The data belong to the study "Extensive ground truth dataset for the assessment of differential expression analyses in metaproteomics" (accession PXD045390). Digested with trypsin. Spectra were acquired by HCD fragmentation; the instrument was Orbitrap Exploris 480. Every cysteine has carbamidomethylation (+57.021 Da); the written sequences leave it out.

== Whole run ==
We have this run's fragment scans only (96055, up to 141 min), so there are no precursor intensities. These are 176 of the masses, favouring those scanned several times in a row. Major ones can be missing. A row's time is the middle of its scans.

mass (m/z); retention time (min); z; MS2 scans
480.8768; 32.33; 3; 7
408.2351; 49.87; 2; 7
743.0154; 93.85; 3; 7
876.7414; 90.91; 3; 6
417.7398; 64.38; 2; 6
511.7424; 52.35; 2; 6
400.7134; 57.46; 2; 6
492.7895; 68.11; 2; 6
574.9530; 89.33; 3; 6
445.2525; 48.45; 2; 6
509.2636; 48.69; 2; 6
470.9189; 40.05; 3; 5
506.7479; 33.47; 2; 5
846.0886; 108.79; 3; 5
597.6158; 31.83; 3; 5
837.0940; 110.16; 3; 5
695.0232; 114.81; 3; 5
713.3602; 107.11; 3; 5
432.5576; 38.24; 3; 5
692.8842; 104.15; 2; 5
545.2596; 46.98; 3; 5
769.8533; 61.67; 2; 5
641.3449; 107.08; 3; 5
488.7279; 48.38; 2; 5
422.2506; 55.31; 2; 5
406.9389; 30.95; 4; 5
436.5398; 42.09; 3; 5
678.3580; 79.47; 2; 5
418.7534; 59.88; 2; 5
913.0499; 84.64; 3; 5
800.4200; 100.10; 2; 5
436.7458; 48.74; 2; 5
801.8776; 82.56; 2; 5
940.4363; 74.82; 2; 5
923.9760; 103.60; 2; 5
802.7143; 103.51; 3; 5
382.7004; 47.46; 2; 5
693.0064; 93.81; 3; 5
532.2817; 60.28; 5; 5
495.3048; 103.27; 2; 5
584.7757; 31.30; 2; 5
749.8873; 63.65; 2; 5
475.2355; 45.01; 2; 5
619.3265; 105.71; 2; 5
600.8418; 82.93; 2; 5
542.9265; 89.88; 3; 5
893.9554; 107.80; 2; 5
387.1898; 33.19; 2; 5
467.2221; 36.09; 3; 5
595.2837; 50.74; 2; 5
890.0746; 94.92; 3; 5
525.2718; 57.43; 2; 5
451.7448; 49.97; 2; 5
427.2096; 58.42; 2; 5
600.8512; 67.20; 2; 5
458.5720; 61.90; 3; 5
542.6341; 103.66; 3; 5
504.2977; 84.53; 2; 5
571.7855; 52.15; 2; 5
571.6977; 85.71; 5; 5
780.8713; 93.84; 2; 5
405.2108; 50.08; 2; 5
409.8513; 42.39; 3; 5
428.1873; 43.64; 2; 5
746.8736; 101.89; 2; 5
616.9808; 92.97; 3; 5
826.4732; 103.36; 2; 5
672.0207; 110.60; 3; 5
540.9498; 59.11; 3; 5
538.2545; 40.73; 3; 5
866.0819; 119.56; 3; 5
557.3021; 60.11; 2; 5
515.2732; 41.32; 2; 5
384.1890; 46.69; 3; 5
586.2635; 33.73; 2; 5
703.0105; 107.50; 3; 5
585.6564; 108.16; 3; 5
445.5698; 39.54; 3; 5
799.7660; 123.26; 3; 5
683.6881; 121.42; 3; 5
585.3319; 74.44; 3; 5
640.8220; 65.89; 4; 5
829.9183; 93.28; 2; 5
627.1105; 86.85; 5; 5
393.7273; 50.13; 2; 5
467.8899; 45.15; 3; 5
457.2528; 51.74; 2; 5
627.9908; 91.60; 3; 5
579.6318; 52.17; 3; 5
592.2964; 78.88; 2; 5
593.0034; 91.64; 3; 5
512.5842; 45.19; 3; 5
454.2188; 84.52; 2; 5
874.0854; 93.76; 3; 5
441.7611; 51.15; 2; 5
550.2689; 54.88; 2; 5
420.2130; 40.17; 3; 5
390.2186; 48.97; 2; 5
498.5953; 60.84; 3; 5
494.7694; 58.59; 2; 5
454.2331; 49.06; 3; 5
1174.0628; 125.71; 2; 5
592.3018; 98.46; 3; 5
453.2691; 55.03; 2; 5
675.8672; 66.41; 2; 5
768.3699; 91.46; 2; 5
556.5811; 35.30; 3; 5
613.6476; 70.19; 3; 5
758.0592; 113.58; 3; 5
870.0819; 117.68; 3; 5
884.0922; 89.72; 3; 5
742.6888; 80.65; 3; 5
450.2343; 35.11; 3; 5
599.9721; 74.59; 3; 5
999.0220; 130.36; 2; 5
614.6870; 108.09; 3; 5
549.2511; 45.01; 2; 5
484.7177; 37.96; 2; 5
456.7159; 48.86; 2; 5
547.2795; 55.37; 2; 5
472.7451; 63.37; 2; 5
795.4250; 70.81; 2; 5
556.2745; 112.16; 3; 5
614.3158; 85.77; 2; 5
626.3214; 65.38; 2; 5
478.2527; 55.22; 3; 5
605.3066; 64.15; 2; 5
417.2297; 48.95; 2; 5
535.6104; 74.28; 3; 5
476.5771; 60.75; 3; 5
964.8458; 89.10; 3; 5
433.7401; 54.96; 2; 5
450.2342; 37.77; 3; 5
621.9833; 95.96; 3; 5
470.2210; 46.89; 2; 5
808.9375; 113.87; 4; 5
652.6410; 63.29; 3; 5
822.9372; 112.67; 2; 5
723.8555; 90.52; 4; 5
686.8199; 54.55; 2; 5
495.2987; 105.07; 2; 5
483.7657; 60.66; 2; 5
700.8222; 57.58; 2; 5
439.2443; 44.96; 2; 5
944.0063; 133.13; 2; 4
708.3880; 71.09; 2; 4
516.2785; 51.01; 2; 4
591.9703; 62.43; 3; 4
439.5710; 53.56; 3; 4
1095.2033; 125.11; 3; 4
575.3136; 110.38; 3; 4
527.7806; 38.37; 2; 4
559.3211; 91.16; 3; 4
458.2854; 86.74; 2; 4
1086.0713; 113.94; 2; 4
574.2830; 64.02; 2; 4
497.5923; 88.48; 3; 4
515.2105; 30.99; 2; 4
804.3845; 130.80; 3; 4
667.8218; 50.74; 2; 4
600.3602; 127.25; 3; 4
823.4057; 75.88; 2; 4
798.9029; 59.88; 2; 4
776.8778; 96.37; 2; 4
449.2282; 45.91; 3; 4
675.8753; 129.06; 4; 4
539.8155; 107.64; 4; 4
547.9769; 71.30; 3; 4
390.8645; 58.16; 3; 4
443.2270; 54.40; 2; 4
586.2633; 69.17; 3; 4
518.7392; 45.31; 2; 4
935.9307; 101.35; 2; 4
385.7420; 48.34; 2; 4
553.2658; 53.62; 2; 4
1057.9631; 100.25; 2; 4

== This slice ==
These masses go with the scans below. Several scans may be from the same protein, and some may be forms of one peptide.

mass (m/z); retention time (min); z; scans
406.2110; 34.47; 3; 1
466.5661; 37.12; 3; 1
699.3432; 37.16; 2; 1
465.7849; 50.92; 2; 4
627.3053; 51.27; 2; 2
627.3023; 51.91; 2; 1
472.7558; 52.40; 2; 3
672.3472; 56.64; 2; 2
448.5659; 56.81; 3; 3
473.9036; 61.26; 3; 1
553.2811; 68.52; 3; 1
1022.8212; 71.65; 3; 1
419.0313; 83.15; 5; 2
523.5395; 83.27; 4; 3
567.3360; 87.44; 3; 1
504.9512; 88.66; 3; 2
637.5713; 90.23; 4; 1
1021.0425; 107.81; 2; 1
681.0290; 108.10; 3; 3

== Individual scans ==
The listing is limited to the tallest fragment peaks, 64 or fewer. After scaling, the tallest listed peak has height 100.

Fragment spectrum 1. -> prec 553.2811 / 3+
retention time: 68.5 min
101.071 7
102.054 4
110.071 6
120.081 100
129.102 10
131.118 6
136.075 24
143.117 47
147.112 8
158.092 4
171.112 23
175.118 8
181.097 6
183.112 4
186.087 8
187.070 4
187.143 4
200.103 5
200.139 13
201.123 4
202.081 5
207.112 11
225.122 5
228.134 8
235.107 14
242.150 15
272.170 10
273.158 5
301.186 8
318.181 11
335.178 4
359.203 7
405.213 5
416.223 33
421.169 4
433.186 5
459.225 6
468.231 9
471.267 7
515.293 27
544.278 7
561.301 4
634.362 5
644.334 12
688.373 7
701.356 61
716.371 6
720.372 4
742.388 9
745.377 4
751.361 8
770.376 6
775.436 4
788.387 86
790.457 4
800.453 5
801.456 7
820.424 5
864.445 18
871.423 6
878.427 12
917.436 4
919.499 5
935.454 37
Peak labels: nothing assigned
Peptide call: no confident match
Some peaks fit a peptide that may have been co-isolated: GLFSGEVGSPR (2+, m/z 553.29): b2 171.112, y1 175.118, y2 272.170, b3 318.181, y3 359.203, b4 405.213, y4 416.223, y5 515.293, y6 644.334, y7 701.356, y8 788.387, y9 935.454

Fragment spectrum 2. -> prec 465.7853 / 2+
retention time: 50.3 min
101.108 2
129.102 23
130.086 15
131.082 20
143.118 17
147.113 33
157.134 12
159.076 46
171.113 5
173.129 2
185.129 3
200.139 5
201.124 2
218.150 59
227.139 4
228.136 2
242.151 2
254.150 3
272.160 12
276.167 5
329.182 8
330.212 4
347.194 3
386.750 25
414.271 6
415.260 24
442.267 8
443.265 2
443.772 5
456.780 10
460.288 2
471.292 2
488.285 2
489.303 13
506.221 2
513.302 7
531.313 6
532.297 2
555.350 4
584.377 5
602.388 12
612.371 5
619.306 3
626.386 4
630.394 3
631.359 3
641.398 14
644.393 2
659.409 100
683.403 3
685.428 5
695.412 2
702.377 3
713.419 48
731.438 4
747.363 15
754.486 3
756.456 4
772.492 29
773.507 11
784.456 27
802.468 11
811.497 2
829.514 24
Peak labels:
* 101.108 = imm(K)
* 129.102 = y1-H2O
* 130.086 = y1-NH3
* 131.082 = a2
* 147.113 = y1
* 159.076 = b2
* 200.139 = y2-H2O
* 201.124 = y2-NH3
* 218.150 = y2
* 254.150 = b3-H2O
* 272.160 = b3
* 329.182 = y3-H2O
* 330.212 = y6^2
* 347.194 = y3
* 386.750 = y7^2
* 442.267 = y4-H2O
* 456.780 = p-H2O^2
* 471.292 = b5
* 513.302 = y5-H2O
* 531.313 = y5
* 584.377 = b6
* 641.398 = y6-H2O
* 659.409 = y6
* 685.428 = a7
* 695.412 = b7-H2O
* 713.419 = b7
* 754.486 = y7-H2O
* 756.456 = a8
* 772.492 = y7
* 784.456 = b8
Peptide call: SAIKALEAK
How sure: 99%
Could also be: none
Probably co-isolated: ALGAIDDTR (2+, m/z 466.24): b2 185.129, b3 242.151, y2 276.167, y4 506.221, y5 619.306, y7 747.363

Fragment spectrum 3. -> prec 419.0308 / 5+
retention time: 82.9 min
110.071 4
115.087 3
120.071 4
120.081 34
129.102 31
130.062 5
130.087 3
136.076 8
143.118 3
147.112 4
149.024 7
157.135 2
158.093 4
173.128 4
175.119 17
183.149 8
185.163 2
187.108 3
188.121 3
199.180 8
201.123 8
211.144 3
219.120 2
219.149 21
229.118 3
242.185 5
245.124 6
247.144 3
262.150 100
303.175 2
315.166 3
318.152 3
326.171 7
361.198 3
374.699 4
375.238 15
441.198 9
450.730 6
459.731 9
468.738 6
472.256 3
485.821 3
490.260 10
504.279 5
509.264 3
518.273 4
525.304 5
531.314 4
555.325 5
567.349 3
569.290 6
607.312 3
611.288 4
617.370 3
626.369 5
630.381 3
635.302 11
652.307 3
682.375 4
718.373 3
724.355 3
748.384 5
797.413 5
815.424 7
Peak labels:
* 110.071 = imm(H)
* 120.081 = imm(F)
* 158.093 = y1-NH3
* 173.128 = internal-IS-CO
* 175.119 = y1
* 183.149 = internal-PL-CO
* 188.121 = y3^2
* 201.123 = internal-IS
* 211.144 = internal-PL
* 219.149 = a2
* 229.118 = internal-LD
* 242.185 = internal-LK
* 245.124 = y2-NH3
* 247.144 = b2
* 262.150 = y2
* 318.152 = b5^2
* 326.171 = internal-PLD
* 374.699 = b6^2
* 375.238 = y3
* 441.198 = internal-PLDD
* 459.731 = b8-H2O^2
* 468.738 = b8^2
* 472.256 = y8^2
* 490.260 = y4
* 509.264 = b9-H2O^2
* 518.273 = b9^2
* 607.312 = a5
* 635.302 = b5
* 718.373 = y6
* 748.384 = b6
* 797.413 = y7-H2O
* 815.424 = y7
Peptide call: FVNHHISTVLKPLDDLSR
How sure: 99%
Could also be: none

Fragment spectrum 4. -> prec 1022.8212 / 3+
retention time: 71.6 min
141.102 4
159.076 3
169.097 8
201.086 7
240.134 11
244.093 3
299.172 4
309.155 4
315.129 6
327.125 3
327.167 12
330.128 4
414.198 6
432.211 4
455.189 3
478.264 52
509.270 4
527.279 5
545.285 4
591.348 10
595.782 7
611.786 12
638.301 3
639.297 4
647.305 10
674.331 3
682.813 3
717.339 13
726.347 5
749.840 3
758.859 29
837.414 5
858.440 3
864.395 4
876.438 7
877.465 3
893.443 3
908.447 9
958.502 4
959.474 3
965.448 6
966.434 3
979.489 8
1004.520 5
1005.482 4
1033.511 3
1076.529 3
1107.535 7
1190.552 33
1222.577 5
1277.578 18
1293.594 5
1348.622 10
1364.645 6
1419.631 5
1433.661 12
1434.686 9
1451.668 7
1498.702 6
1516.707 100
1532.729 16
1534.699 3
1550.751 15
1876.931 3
Peak labels:
* 141.102 = internal-PA-CO
* 159.076 = internal-AS
* 169.097 = internal-PA
* 201.086 = b2
* 240.134 = internal-PAA
* 244.093 = internal-QD
* 309.155 = internal-PQT-H2O
* 315.129 = internal-AQD
* 327.167 = internal-PQT
* 330.128 = b3
* 414.198 = internal-SPQT
* 595.782 = y11^2
* 611.786 = b12^2
* 638.301 = b13-H2O^2
* 639.297 = y12^2
* 647.305 = b13^2
* 682.813 = b14^2
* 717.339 = b15-H2O^2
* 726.347 = b15^2
* 749.840 = y15-H2O^2
* 758.859 = y15^2
* 837.414 = b8
* 864.395 = y8
* 908.447 = b9
* 965.448 = y9
* 979.489 = b10
* 1107.535 = b11
* 1190.552 = y11
* 1222.577 = b12
* 1277.578 = y12
* 1293.594 = b13
* 1348.622 = y13
* 1364.645 = b14
* 1419.631 = y14
* 1433.661 = y29^2
* 1451.668 = b15
* 1498.702 = y15-H2O
* 1516.707 = y15
* 1532.729 = b16-H2O
* 1550.751 = b16
* 1876.931 = b20
Peptide call: AEEASVHLAAQDAASVPAASPQTSAEETAEK
How sure: 99%
Could also be: none

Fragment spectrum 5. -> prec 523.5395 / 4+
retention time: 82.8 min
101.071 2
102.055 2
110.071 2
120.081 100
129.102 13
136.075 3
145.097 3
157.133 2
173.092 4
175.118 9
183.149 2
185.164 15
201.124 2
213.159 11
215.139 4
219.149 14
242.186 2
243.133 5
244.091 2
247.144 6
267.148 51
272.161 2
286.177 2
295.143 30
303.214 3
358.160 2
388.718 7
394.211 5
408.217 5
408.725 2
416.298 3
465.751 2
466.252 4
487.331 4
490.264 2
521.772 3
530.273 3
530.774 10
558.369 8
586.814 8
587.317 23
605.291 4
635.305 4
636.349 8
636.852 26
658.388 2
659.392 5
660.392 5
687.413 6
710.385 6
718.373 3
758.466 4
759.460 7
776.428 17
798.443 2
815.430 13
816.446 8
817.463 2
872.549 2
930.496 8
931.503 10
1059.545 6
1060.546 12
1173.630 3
Same neutral mass as scan 3, at another charge and at about the same time. Shared peaks include that scan's b2, b5, y1, y4, y6 and y7.
Peak labels:
* 110.071 = imm(H)
* 120.081 = imm(F)
* 175.118 = y1
* 219.149 = a2
* 247.144 = b2
* 408.217 = y7^2
* 490.264 = y4
* 605.291 = y5
* 635.305 = b5
* 718.373 = y6
* 815.430 = y7
Peptide call: FVNHHISTVLKPLDDLSR
How sure: 90%
Could also be: none
Probably co-isolated: FFVLEDQEAALKR (3+, m/z 522.62): b2 295.143, y2 303.214, b3 394.211, y3 416.298, y5 558.369, y6 687.413, y8 930.496, y9 1059.545

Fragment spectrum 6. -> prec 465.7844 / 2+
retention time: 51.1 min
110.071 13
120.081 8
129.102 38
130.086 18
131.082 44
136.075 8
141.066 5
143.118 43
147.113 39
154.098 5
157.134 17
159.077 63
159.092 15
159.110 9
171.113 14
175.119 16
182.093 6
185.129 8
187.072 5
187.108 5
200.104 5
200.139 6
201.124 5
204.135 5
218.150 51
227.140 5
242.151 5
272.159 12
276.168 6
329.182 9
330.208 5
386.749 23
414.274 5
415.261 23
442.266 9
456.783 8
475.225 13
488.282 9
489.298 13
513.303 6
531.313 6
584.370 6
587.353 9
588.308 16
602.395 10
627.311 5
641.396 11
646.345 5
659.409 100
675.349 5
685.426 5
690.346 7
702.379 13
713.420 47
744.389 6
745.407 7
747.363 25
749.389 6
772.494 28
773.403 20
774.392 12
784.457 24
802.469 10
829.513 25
The same precursor as scan 2. The peaks in common include scan 2's b8, y1, y2, y5, y6, y6^2, y7 and y7^2.
Peak labels:
* 129.102 = y1-H2O
* 130.086 = y1-NH3
* 131.082 = a2
* 141.066 = b2-H2O
* 147.113 = y1
* 157.134 = internal-AI-CO
* 159.077 = b2
* 185.129 = internal-AI
* 200.139 = y2-H2O
* 201.124 = y2-NH3
* 218.150 = y2
* 272.159 = b3
* 329.182 = y3-H2O
* 330.208 = y6^2
* 386.749 = y7^2
* 442.266 = y4-H2O
* 456.783 = p-H2O^2
* 513.303 = y5-H2O
* 531.313 = y5
* 641.396 = y6-H2O
* 659.409 = y6
* 685.426 = a7
* 713.420 = b7
* 772.494 = y7
* 784.457 = b8
Peptide call: SAIKALEAK
How sure: 99%
Could also be: none

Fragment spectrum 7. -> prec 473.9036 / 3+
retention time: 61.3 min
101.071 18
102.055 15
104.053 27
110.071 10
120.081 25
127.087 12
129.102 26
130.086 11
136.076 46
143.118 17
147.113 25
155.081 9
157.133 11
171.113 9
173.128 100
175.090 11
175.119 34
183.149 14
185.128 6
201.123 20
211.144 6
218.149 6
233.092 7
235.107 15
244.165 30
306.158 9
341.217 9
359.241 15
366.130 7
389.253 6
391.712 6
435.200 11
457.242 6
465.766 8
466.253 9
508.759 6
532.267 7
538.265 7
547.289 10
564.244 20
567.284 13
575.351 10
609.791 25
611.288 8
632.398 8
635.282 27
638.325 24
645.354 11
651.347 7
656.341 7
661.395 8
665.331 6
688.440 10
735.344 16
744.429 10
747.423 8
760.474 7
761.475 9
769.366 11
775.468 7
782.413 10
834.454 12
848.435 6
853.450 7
Peak labels: nothing assigned
Peptide call: no confident match

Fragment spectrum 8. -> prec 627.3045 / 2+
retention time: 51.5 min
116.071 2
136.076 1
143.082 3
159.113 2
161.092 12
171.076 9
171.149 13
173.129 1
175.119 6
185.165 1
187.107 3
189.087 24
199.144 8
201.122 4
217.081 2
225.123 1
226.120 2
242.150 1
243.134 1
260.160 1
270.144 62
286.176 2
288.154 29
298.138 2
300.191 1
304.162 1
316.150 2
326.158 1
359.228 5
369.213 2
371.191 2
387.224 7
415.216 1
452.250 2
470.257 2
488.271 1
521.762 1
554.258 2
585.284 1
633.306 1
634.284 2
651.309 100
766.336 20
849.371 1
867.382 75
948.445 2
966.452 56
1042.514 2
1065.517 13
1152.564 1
Peak labels:
* 136.076 = imm(Y)
* 159.113 = internal-SV-CO
* 161.092 = a2
* 171.076 = b2-H2O
* 171.149 = internal-VV-CO
* 173.129 = internal-VT-CO
* 175.119 = y1
* 187.107 = internal-SV
* 189.087 = b2
* 199.144 = internal-VV
* 201.122 = internal-VT
* 217.081 = internal-TD
* 260.160 = a3
* 270.144 = b3-H2O
* 286.176 = internal-SVV
* 288.154 = b3
* 298.138 = internal-VTD-H2O
* 300.191 = internal-VVT
* 304.162 = y2
* 316.150 = internal-VTD
* 326.158 = y5^2
* 359.228 = a4
* 369.213 = b4-H2O
* 387.224 = b4
* 415.216 = internal-VVTD
* 470.257 = b5-H2O
* 488.271 = b5
* 554.258 = y4
* 585.284 = b6-H2O
* 634.284 = y5-NH3
* 651.309 = y5
* 766.336 = y6
* 849.371 = y7-H2O
* 867.382 = y7
* 948.445 = y8-H2O
* 966.452 = y8
* 1065.517 = y9
Peptide call: TSVVTDPSYER
How sure: 99%
Could also be: none

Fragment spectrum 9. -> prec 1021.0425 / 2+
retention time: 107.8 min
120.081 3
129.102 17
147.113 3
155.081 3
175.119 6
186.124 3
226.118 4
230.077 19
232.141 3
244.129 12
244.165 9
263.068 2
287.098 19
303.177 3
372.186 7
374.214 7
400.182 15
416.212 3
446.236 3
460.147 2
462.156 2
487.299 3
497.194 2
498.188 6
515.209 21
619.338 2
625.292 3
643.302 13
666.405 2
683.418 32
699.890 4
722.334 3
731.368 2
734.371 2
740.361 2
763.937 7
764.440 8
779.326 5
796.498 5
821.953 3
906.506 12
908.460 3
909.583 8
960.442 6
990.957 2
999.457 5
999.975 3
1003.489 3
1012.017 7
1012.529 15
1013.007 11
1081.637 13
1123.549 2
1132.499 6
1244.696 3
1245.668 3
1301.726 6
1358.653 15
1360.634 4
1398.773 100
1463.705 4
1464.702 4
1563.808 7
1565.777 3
Peak labels:
* 155.081 = internal-PG
* 175.119 = y1
* 230.077 = b2
* 232.141 = y2
* 244.129 = internal-DK
* 287.098 = b3
* 303.177 = y3
* 372.186 = a4
* 374.214 = y4
* 400.182 = b4
* 446.236 = internal-KPGY
* 487.299 = y5
* 497.194 = b5-H2O
* 498.188 = b5-NH3
* 515.209 = b5
* 625.292 = b6-H2O
* 643.302 = b6
* 683.418 = y7
* 699.890 = y14^2
* 740.361 = b7
* 763.937 = y15^2
* 764.440 = y15^2+i
* 796.498 = y8
* 906.506 = y18^2
* 909.583 = y9
* 960.442 = b9
* 999.457 = b10-H2O
* 1012.529 = p-NH3^2
* 1081.637 = y11
* 1132.499 = b11
* 1244.696 = y12
* 1301.726 = y13
* 1358.653 = b13
* 1398.773 = y14
Peptide call: NDGLDKPGYGDLIPVLAAGR
How sure: 99%
Could also be: none

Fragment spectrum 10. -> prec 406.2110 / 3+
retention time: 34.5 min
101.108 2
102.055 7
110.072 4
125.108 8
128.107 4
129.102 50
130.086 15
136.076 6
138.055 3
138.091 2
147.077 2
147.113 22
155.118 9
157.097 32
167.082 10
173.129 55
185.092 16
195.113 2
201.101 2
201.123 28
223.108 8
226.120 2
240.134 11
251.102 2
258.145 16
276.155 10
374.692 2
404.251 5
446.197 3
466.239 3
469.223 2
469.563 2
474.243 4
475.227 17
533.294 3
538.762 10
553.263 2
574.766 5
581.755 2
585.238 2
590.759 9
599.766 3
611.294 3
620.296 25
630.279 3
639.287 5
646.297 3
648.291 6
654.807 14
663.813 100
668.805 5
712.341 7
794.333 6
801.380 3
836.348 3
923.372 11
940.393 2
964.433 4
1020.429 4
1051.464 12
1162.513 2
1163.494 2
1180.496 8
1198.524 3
Peak labels: nothing assigned
Peptide call: none found

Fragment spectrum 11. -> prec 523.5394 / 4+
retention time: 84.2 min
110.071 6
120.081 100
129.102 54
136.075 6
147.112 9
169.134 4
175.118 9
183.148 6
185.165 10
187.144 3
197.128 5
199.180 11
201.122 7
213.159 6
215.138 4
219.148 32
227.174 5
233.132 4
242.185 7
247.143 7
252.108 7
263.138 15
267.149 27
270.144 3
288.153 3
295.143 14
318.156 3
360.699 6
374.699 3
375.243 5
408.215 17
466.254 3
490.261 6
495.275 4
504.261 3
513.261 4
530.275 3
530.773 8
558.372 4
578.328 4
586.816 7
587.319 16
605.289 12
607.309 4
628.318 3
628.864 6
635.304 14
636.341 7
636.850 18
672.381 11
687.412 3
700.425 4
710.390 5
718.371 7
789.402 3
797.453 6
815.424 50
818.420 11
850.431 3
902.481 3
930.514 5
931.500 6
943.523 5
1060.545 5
Same precursor as scan 5. The peaks in common include scan 5's b2, b5, y1, y4, y5, y6, y7 and y7^2.
Peak labels:
* 110.071 = imm(H)
* 120.081 = imm(F)
* 175.118 = y1
* 185.165 = internal-VL-CO
* 201.122 = internal-IS
* 213.159 = internal-VL
* 219.148 = a2
* 242.185 = internal-LK
* 247.143 = b2
* 252.108 = internal-NH
* 270.144 = internal-STV-H2O
* 288.153 = internal-STV
* 318.156 = b5^2
* 374.699 = b6^2
* 408.215 = y7^2
* 490.261 = y4
* 605.289 = y5
* 607.309 = a5
* 628.864 = y11^2
* 635.304 = b5
* 672.381 = y12^2
* 718.371 = y6
* 797.453 = y14^2
* 815.424 = y7
* 850.431 = b15-NH3^2
* 943.523 = y8
Peptide call: FVNHHISTVLKPLDDLSR
How sure: 99%
Could also be: none

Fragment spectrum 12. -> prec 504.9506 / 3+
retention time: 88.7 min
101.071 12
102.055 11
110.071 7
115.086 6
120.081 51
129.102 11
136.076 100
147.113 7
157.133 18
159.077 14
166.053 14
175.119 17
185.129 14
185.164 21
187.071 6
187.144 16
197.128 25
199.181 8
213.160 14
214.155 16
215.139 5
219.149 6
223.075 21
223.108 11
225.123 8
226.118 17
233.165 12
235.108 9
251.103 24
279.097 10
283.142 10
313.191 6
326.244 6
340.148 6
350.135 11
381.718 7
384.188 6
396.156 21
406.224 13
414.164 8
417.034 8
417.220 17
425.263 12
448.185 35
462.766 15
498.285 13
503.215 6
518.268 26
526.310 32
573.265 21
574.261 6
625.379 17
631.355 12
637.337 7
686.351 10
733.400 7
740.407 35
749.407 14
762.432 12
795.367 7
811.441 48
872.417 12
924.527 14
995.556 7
Peak labels:
* 101.071 = imm(Q)
* 102.055 = imm(E)
* 175.119 = y1
* 185.164 = a2
* 213.160 = b2
* 326.244 = b3
* 417.220 = y4
* 518.268 = y5
* 631.355 = y6
Peptide call: VILLADEQLTGNAR
How sure: 90%
Could also be: none
Probably co-isolated: QLDYALADVTHLR (3+, m/z 505.60): y3 425.263, y4 526.310, y5 625.379, y6 740.407, y7 811.441, y8 924.527

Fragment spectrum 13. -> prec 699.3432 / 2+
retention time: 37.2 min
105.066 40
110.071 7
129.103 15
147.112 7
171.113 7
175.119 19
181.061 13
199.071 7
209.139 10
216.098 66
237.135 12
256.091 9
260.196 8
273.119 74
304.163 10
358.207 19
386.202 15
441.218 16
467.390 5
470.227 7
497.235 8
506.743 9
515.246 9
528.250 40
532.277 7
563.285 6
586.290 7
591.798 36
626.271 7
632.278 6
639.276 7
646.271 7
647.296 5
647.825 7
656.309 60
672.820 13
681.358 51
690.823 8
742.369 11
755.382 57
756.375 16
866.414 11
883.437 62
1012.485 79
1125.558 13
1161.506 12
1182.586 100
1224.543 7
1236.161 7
Peak labels:
* 110.071 = imm(H)
* 171.113 = internal-GL
* 175.119 = y1
* 199.071 = b2-NH3
* 216.098 = b2
* 256.091 = b3-NH3
* 273.119 = b3
* 304.163 = y2
* 358.207 = a4
* 386.202 = b4
* 441.218 = y3
* 497.235 = b5-H2O
* 506.743 = y8^2
* 515.246 = b5
* 528.250 = y4
* 563.285 = y9^2
* 591.798 = y10^2
* 626.271 = b6-NH3
* 656.309 = y5
* 690.823 = p-NH3^2
* 742.369 = b7
* 755.382 = y6
* 866.414 = y7-NH3
* 883.437 = y7
* 1012.485 = y8
* 1125.558 = y9
* 1182.586 = y10
Peptide call: SQGLEQVQSHER
How sure: 99%
Could also be: none

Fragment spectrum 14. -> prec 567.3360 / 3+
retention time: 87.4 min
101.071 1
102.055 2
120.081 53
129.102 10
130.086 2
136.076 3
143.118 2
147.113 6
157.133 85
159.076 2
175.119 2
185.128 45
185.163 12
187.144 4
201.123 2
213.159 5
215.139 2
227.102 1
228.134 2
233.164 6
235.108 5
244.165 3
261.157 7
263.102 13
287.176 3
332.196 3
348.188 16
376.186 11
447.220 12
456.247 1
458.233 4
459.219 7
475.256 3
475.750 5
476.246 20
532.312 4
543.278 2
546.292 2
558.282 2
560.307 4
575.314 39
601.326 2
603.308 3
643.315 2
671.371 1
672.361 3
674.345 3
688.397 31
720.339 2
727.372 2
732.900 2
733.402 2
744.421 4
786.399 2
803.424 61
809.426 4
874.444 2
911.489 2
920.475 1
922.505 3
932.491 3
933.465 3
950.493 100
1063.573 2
Peak labels:
* 102.055 = imm(E)
* 175.119 = y1
* 185.163 = a2
* 213.159 = b2
* 601.326 = y5
* 672.361 = y6
* 744.421 = y15^2
* 809.426 = y7
* 922.505 = y8
Peptide call: LVAGGGPLLLHAPISER
How sure: 90%
Could also be: none
Probably co-isolated: ALFDIVQSNK (2+, m/z 567.81): y1 147.113, b2 185.128, y2 261.157, b3 332.196, y3 348.188, b4 447.220, y4 476.246, b5 560.307, y5 575.314, y6 688.397, y7 803.424, y8 950.493, y9 1063.573

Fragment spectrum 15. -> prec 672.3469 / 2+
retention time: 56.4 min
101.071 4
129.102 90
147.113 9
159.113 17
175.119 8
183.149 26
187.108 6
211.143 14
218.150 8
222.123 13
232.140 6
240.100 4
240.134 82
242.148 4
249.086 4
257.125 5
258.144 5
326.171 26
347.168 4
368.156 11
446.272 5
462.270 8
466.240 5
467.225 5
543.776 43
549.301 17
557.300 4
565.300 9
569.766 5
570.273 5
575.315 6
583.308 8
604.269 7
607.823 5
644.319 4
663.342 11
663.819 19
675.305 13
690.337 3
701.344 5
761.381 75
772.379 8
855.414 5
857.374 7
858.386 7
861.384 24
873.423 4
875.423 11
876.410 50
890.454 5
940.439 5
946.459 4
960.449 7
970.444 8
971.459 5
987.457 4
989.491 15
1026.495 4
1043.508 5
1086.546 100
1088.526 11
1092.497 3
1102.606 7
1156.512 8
Peak labels:
* 129.102 = y1-H2O
* 147.113 = y1
* 183.149 = internal-PI-CO
* 211.143 = internal-PI
* 218.150 = y2
* 240.134 = b2-H2O
* 258.144 = b2
* 326.171 = internal-PID
* 462.270 = y4
* 543.776 = y10^2
* 549.301 = y5
* 565.300 = b5-H2O
* 583.308 = b5
* 607.823 = y11^2
* 663.342 = p-H2O^2
* 761.381 = y7
* 876.410 = y8
* 989.491 = y9
* 1086.546 = y10
Peptide call: EKPIDPDSPFAK
How sure: 99%
Could also be: none
Probably co-isolated: QQQVWAAADDGR (2+, m/z 672.82): y1 175.119, y2 232.140, b2 257.125, y3 347.168, y6 604.269, y7 675.305, y8 861.384, y9 960.449

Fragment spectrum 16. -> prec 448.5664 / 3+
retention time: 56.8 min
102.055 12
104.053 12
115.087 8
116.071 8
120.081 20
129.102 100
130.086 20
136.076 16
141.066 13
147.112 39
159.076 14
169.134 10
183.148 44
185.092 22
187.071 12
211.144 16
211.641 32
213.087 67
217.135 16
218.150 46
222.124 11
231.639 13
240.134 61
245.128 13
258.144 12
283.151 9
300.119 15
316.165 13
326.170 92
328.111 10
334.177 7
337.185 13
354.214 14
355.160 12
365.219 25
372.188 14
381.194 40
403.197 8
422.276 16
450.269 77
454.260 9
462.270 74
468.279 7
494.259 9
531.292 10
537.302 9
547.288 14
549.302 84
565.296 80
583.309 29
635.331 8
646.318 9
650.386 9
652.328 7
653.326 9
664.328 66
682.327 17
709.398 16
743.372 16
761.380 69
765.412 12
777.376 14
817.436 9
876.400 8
Same neutral mass as scan 15, at another charge and at about the same time. Shared peaks include that scan's b2, b5, y1, y2, y4, y5, y7 and y8.
Peak labels:
* 102.055 = a1
* 120.081 = imm(F)
* 129.102 = y1-H2O
* 130.086 = y1-NH3
* 147.112 = y1
* 183.148 = internal-PI-CO
* 185.092 = internal-SP
* 211.144 = internal-PI
* 213.087 = internal-DP
* 217.135 = internal-PF-CO
* 218.150 = y2
* 231.639 = y4^2
* 240.134 = b2-H2O
* 245.128 = internal-PF
* 258.144 = b2
* 283.151 = b5-H2O^2
* 300.119 = internal-PDS
* 316.165 = internal-PFA
* 326.170 = internal-PID
* 328.111 = internal-DPD
* 337.185 = b3-H2O
* 365.219 = y3
* 372.188 = y7-H2O^2
* 381.194 = y7^2
* 403.197 = internal-SPFA
* 450.269 = b4-H2O
* 462.270 = y4
* 468.279 = b4
* 531.292 = y5-H2O
* 549.302 = y5
* 565.296 = b5-H2O
* 583.309 = b5
* 646.318 = y6-H2O
* 664.328 = y6
* 743.372 = y7-H2O
* 761.380 = y7
* 777.376 = b7-H2O
* 876.400 = y8
Peptide call: EKPIDPDSPFAK
How sure: 99%
Could also be: none

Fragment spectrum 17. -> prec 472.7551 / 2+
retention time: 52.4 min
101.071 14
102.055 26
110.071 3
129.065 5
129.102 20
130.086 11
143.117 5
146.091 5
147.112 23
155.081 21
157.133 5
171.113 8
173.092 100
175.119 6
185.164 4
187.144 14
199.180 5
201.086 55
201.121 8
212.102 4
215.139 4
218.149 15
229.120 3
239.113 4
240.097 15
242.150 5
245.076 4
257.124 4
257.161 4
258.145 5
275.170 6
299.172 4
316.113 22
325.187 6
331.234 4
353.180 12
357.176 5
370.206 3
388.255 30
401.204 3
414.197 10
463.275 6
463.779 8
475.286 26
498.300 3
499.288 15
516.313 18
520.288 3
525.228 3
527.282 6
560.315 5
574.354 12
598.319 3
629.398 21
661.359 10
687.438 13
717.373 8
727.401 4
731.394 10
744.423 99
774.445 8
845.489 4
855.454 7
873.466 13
Peak labels:
* 101.071 = imm(Q)
* 102.055 = imm(E)
* 129.102 = y1-H2O
* 130.086 = y1-NH3
* 143.117 = internal-GL-CO
* 147.112 = y1
* 171.113 = internal-GL
* 173.092 = a2
* 201.086 = b2
* 201.121 = y2-NH3
* 218.149 = y2
* 229.120 = internal-DL
* 242.150 = internal-LQ
* 245.076 = internal-ED
* 299.172 = internal-LQG
* 316.113 = b3
* 331.234 = y3
* 357.176 = internal-DLQ
* 388.255 = y4
* 414.197 = internal-DLQG
* 499.288 = y5-NH3
* 516.313 = y5
* 629.398 = y6
* 727.401 = y7-NH3
* 744.423 = y7
* 855.454 = y8-H2O
* 873.466 = y8
Peptide call: AEDLQGLAK
How sure: 99%
Could also be: none
Probably co-isolated: QQLVSLQK (2+, m/z 472.28): b2 257.124, y2 275.170, b3 370.206, y4 475.286, y5 574.354, y6 687.438

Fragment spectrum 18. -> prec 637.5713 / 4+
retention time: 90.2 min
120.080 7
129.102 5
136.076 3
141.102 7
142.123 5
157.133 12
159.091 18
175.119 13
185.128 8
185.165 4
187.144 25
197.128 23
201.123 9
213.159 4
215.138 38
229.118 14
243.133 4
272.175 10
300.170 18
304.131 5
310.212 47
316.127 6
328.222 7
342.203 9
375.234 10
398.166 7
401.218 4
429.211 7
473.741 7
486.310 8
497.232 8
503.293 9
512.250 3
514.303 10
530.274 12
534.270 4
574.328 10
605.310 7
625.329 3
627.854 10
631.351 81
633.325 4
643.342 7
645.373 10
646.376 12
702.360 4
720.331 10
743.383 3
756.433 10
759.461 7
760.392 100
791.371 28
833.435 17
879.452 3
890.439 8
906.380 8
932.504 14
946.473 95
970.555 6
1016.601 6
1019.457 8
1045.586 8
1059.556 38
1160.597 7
Peak labels: nothing assigned
Peptide call: no peptide assigned
Some peaks fit a peptide that may have been co-isolated: LTLWEGAQSIR (2+, m/z 637.35): y1 175.119, b2 215.138, b3 328.222, y3 375.234, y4 503.293, b4 514.303, y5 574.328, y6 631.351, b5 643.342, y7 760.392, y8 946.473, y9 1059.556

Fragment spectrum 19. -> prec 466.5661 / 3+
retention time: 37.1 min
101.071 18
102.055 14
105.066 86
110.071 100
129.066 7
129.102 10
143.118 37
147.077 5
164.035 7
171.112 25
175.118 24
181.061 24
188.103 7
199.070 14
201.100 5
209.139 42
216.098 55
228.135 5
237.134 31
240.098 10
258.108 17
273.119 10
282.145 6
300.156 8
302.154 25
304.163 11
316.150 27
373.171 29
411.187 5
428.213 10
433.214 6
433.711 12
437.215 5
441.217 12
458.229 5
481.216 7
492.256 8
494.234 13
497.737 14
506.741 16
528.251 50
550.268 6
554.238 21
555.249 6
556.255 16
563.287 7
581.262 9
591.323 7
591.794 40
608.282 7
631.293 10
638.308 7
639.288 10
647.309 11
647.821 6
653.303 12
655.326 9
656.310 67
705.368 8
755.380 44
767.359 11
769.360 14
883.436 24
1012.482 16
Same neutral mass as scan 13, at another charge and at about the same time. Shared peaks include scan 13's y4, y5, y6, y7, y8, y8^2, y9^2 and y10^2.
Peak labels:
* 101.071 = imm(Q)
* 102.055 = imm(E)
* 110.071 = imm(H)
* 143.118 = internal-GL-CO
* 171.112 = internal-GL
* 175.118 = y1
* 188.103 = a2
* 199.070 = b2-NH3
* 216.098 = b2
* 228.135 = internal-QV
* 240.098 = internal-EQ-H2O
* 258.108 = internal-EQ
* 273.119 = b3
* 282.145 = internal-GLE-H2O
* 300.156 = internal-GLE
* 304.163 = y2
* 428.213 = internal-QGLE
* 433.214 = y7-H2O^2
* 433.711 = y7-NH3^2
* 441.217 = y3
* 497.737 = y8-H2O^2
* 506.741 = y8^2
* 528.251 = y4
* 563.287 = y9^2
* 591.794 = y10^2
* 638.308 = y5-H2O
* 639.288 = y5-NH3
* 647.309 = y11-NH3^2
* 656.310 = y5
* 755.380 = y6
* 883.436 = y7
* 1012.482 = y8
Peptide call: SQGLEQVQSHER
How sure: 99%
Could also be: none
Probably co-isolated: HVAEGHNVAM[Oxidation]YR (3+, m/z 467.22): b2 237.134, b4 437.215, b5 494.234, y4 556.255, b6 631.293, y5 655.326, y6 769.360

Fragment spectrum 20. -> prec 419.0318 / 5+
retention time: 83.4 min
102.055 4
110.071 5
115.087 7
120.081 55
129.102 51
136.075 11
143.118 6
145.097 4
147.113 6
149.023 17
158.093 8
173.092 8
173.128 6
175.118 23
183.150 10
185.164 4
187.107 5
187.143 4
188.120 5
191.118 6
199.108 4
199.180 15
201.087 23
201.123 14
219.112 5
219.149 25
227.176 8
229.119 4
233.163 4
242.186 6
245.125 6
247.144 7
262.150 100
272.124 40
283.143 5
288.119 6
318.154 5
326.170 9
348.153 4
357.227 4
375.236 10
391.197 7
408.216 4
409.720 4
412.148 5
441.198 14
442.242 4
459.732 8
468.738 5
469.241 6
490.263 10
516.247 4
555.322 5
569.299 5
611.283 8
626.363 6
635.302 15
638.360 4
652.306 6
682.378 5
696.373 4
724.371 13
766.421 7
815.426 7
Same precursor as scan 3 and at about the same time. Shared peaks include that scan's b5^2, b8^2, y1, y2, y3, y3^2, y4 and y7.
Peak labels:
* 110.071 = imm(H)
* 120.081 = imm(F)
* 158.093 = y1-NH3
* 173.128 = internal-IS-CO
* 175.118 = y1
* 188.120 = y3^2
* 201.123 = internal-IS
* 219.149 = a2
* 229.119 = internal-LD
* 242.186 = internal-LK
* 245.125 = y2-NH3
* 247.144 = b2
* 262.150 = y2
* 318.154 = b5^2
* 326.170 = internal-PLD
* 357.227 = y3-H2O
* 375.236 = y3
* 408.216 = y7^2
* 441.198 = internal-PLDD
* 459.732 = b8-H2O^2
* 468.738 = b8^2
* 469.241 = b8^2+i
* 490.263 = y4
* 635.302 = b5
* 815.426 = y7
Peptide call: FVNHHISTVLKPLDDLSR
How sure: 90%
Could also be: none

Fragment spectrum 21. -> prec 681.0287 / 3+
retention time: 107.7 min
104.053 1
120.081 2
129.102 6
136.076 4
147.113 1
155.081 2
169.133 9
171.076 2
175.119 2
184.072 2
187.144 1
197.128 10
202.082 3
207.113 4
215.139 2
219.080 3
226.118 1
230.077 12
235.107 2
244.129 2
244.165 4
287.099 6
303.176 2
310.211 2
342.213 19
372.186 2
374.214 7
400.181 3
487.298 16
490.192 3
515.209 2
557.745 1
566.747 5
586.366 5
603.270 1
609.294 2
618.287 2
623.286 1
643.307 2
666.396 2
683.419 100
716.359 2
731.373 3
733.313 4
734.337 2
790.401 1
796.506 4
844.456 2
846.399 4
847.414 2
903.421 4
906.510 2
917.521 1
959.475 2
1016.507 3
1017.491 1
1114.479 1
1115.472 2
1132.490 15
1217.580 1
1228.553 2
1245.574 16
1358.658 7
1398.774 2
The same neutral mass as scan 9, at another charge and at about the same time. The peaks in common include scan 9's y1, y3, y4, y5, y7, y8, y14 and y18^2.
Peak labels:
* 136.076 = imm(Y)
* 155.081 = internal-PG
* 169.133 = internal-PV-CO
* 175.119 = y1
* 197.128 = internal-PV
* 202.082 = a2
* 230.077 = b2
* 244.129 = internal-DK
* 287.099 = b3
* 303.176 = y3
* 310.211 = internal-IPV
* 342.213 = y7^2
* 372.186 = a4
* 374.214 = y4
* 400.181 = b4
* 487.298 = y5
* 490.192 = internal-PGYGD
* 515.209 = b5
* 557.745 = b11-H2O^2
* 566.747 = b11^2
* 586.366 = y6
* 623.286 = b12^2
* 643.307 = b6
* 666.396 = y7-NH3
* 683.419 = y7
* 796.506 = y8
* 906.510 = y18^2
* 1114.479 = b11-H2O
* 1115.472 = b11-NH3
* 1132.490 = b11
* 1217.580 = a12
* 1228.553 = b12-NH3
* 1245.574 = b12
* 1358.658 = b13
* 1398.774 = y14
Peptide call: NDGLDKPGYGDLIPVLAAGR
How sure: 99%
Could also be: none

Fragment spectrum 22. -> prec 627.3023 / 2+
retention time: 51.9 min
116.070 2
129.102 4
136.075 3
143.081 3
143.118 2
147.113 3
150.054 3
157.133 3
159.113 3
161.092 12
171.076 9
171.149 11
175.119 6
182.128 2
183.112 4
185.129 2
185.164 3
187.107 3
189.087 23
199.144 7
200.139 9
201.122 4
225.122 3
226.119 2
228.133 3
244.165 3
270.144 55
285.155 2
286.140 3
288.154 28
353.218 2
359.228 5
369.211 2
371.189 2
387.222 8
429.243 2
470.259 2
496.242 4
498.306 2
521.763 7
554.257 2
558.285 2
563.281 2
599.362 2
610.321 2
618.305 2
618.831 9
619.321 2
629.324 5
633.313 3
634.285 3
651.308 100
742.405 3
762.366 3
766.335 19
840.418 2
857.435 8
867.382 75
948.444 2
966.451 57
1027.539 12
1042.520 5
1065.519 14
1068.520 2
The same precursor as scan 8 and at about the same time. Recurring here: scan 8's b4, y1, y4, y5, y6, y7, y8 and y9.
Peak labels:
* 136.075 = imm(Y)
* 159.113 = internal-SV-CO
* 161.092 = a2
* 171.076 = b2-H2O
* 171.149 = internal-VV-CO
* 175.119 = y1
* 183.112 = internal-VT-H2O
* 187.107 = internal-SV
* 189.087 = b2
* 199.144 = internal-VV
* 201.122 = internal-VT
* 270.144 = b3-H2O
* 288.154 = b3
* 359.228 = a4
* 369.211 = b4-H2O
* 387.222 = b4
* 470.259 = b5-H2O
* 554.257 = y4
* 634.285 = y5-NH3
* 651.308 = y5
* 766.335 = y6
* 867.382 = y7
* 948.444 = y8-H2O
* 966.451 = y8
* 1065.519 = y9
Peptide call: TSVVTDPSYER
How sure: 99%
Could also be: none

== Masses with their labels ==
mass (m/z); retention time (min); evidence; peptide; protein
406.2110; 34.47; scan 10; unknown; -
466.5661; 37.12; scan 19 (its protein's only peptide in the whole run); SQGLEQVQSHER; HMA domain-containing protein (A0A154I9M9) (rests on one peptide)
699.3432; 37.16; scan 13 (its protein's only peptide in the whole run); SQGLEQVQSHER; HMA domain-containing protein (A0A154I9M9) (rests on one peptide)
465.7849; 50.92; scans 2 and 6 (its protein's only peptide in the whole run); SAIKALEAK; Centrosomal protein of 290kDa coiled-coil region domain-containing protein (A0A2K3DWT6) (rests on one peptide)
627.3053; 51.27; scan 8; TSVVTDPSYER; Helicase (Q1MAD7)
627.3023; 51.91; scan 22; TSVVTDPSYER; Helicase (Q1MAD7)
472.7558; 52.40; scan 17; AEDLQGLAK; Helicase (Q1MAD7)
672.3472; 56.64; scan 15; EKPIDPDSPFAK; Helicase (Q1MAD7)
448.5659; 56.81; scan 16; EKPIDPDSPFAK; Helicase (Q1MAD7)
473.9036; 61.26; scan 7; unknown; -
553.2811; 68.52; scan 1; unknown; -
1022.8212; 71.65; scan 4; AEEASVHLAAQDAASVPAASPQTSAEETAEK; Helicase (Q1MAD7)
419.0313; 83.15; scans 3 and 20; FVNHHISTVLKPLDDLSR; Helicase (Q1MAD7)
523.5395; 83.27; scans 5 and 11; FVNHHISTVLKPLDDLSR; Helicase (Q1MAD7)
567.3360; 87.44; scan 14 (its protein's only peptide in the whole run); LVAGGGPLLLHAPISER; 4-hydroxyproline epimerase (Q1M3T0) (rests on one peptide)
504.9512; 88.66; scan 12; VILLADEQLTGNAR; Helicase (Q1MAD7)
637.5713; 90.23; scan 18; unknown; -
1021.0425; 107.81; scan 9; NDGLDKPGYGDLIPVLAAGR; Helicase (Q1MAD7)
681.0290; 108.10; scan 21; NDGLDKPGYGDLIPVLAAGR; Helicase (Q1MAD7)

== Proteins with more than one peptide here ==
- Scans 3, 4, 5, 8, 9, 11, 12, 15, 16, 17, 20, 21 and 22: 7 peptides of Helicase (RL4618, Q1MAD7, Rhizobium johnstonii). These scans cover residues 587-600, 610-636, 703-733, 817-847 and 1069-1080 of its 1090 residues.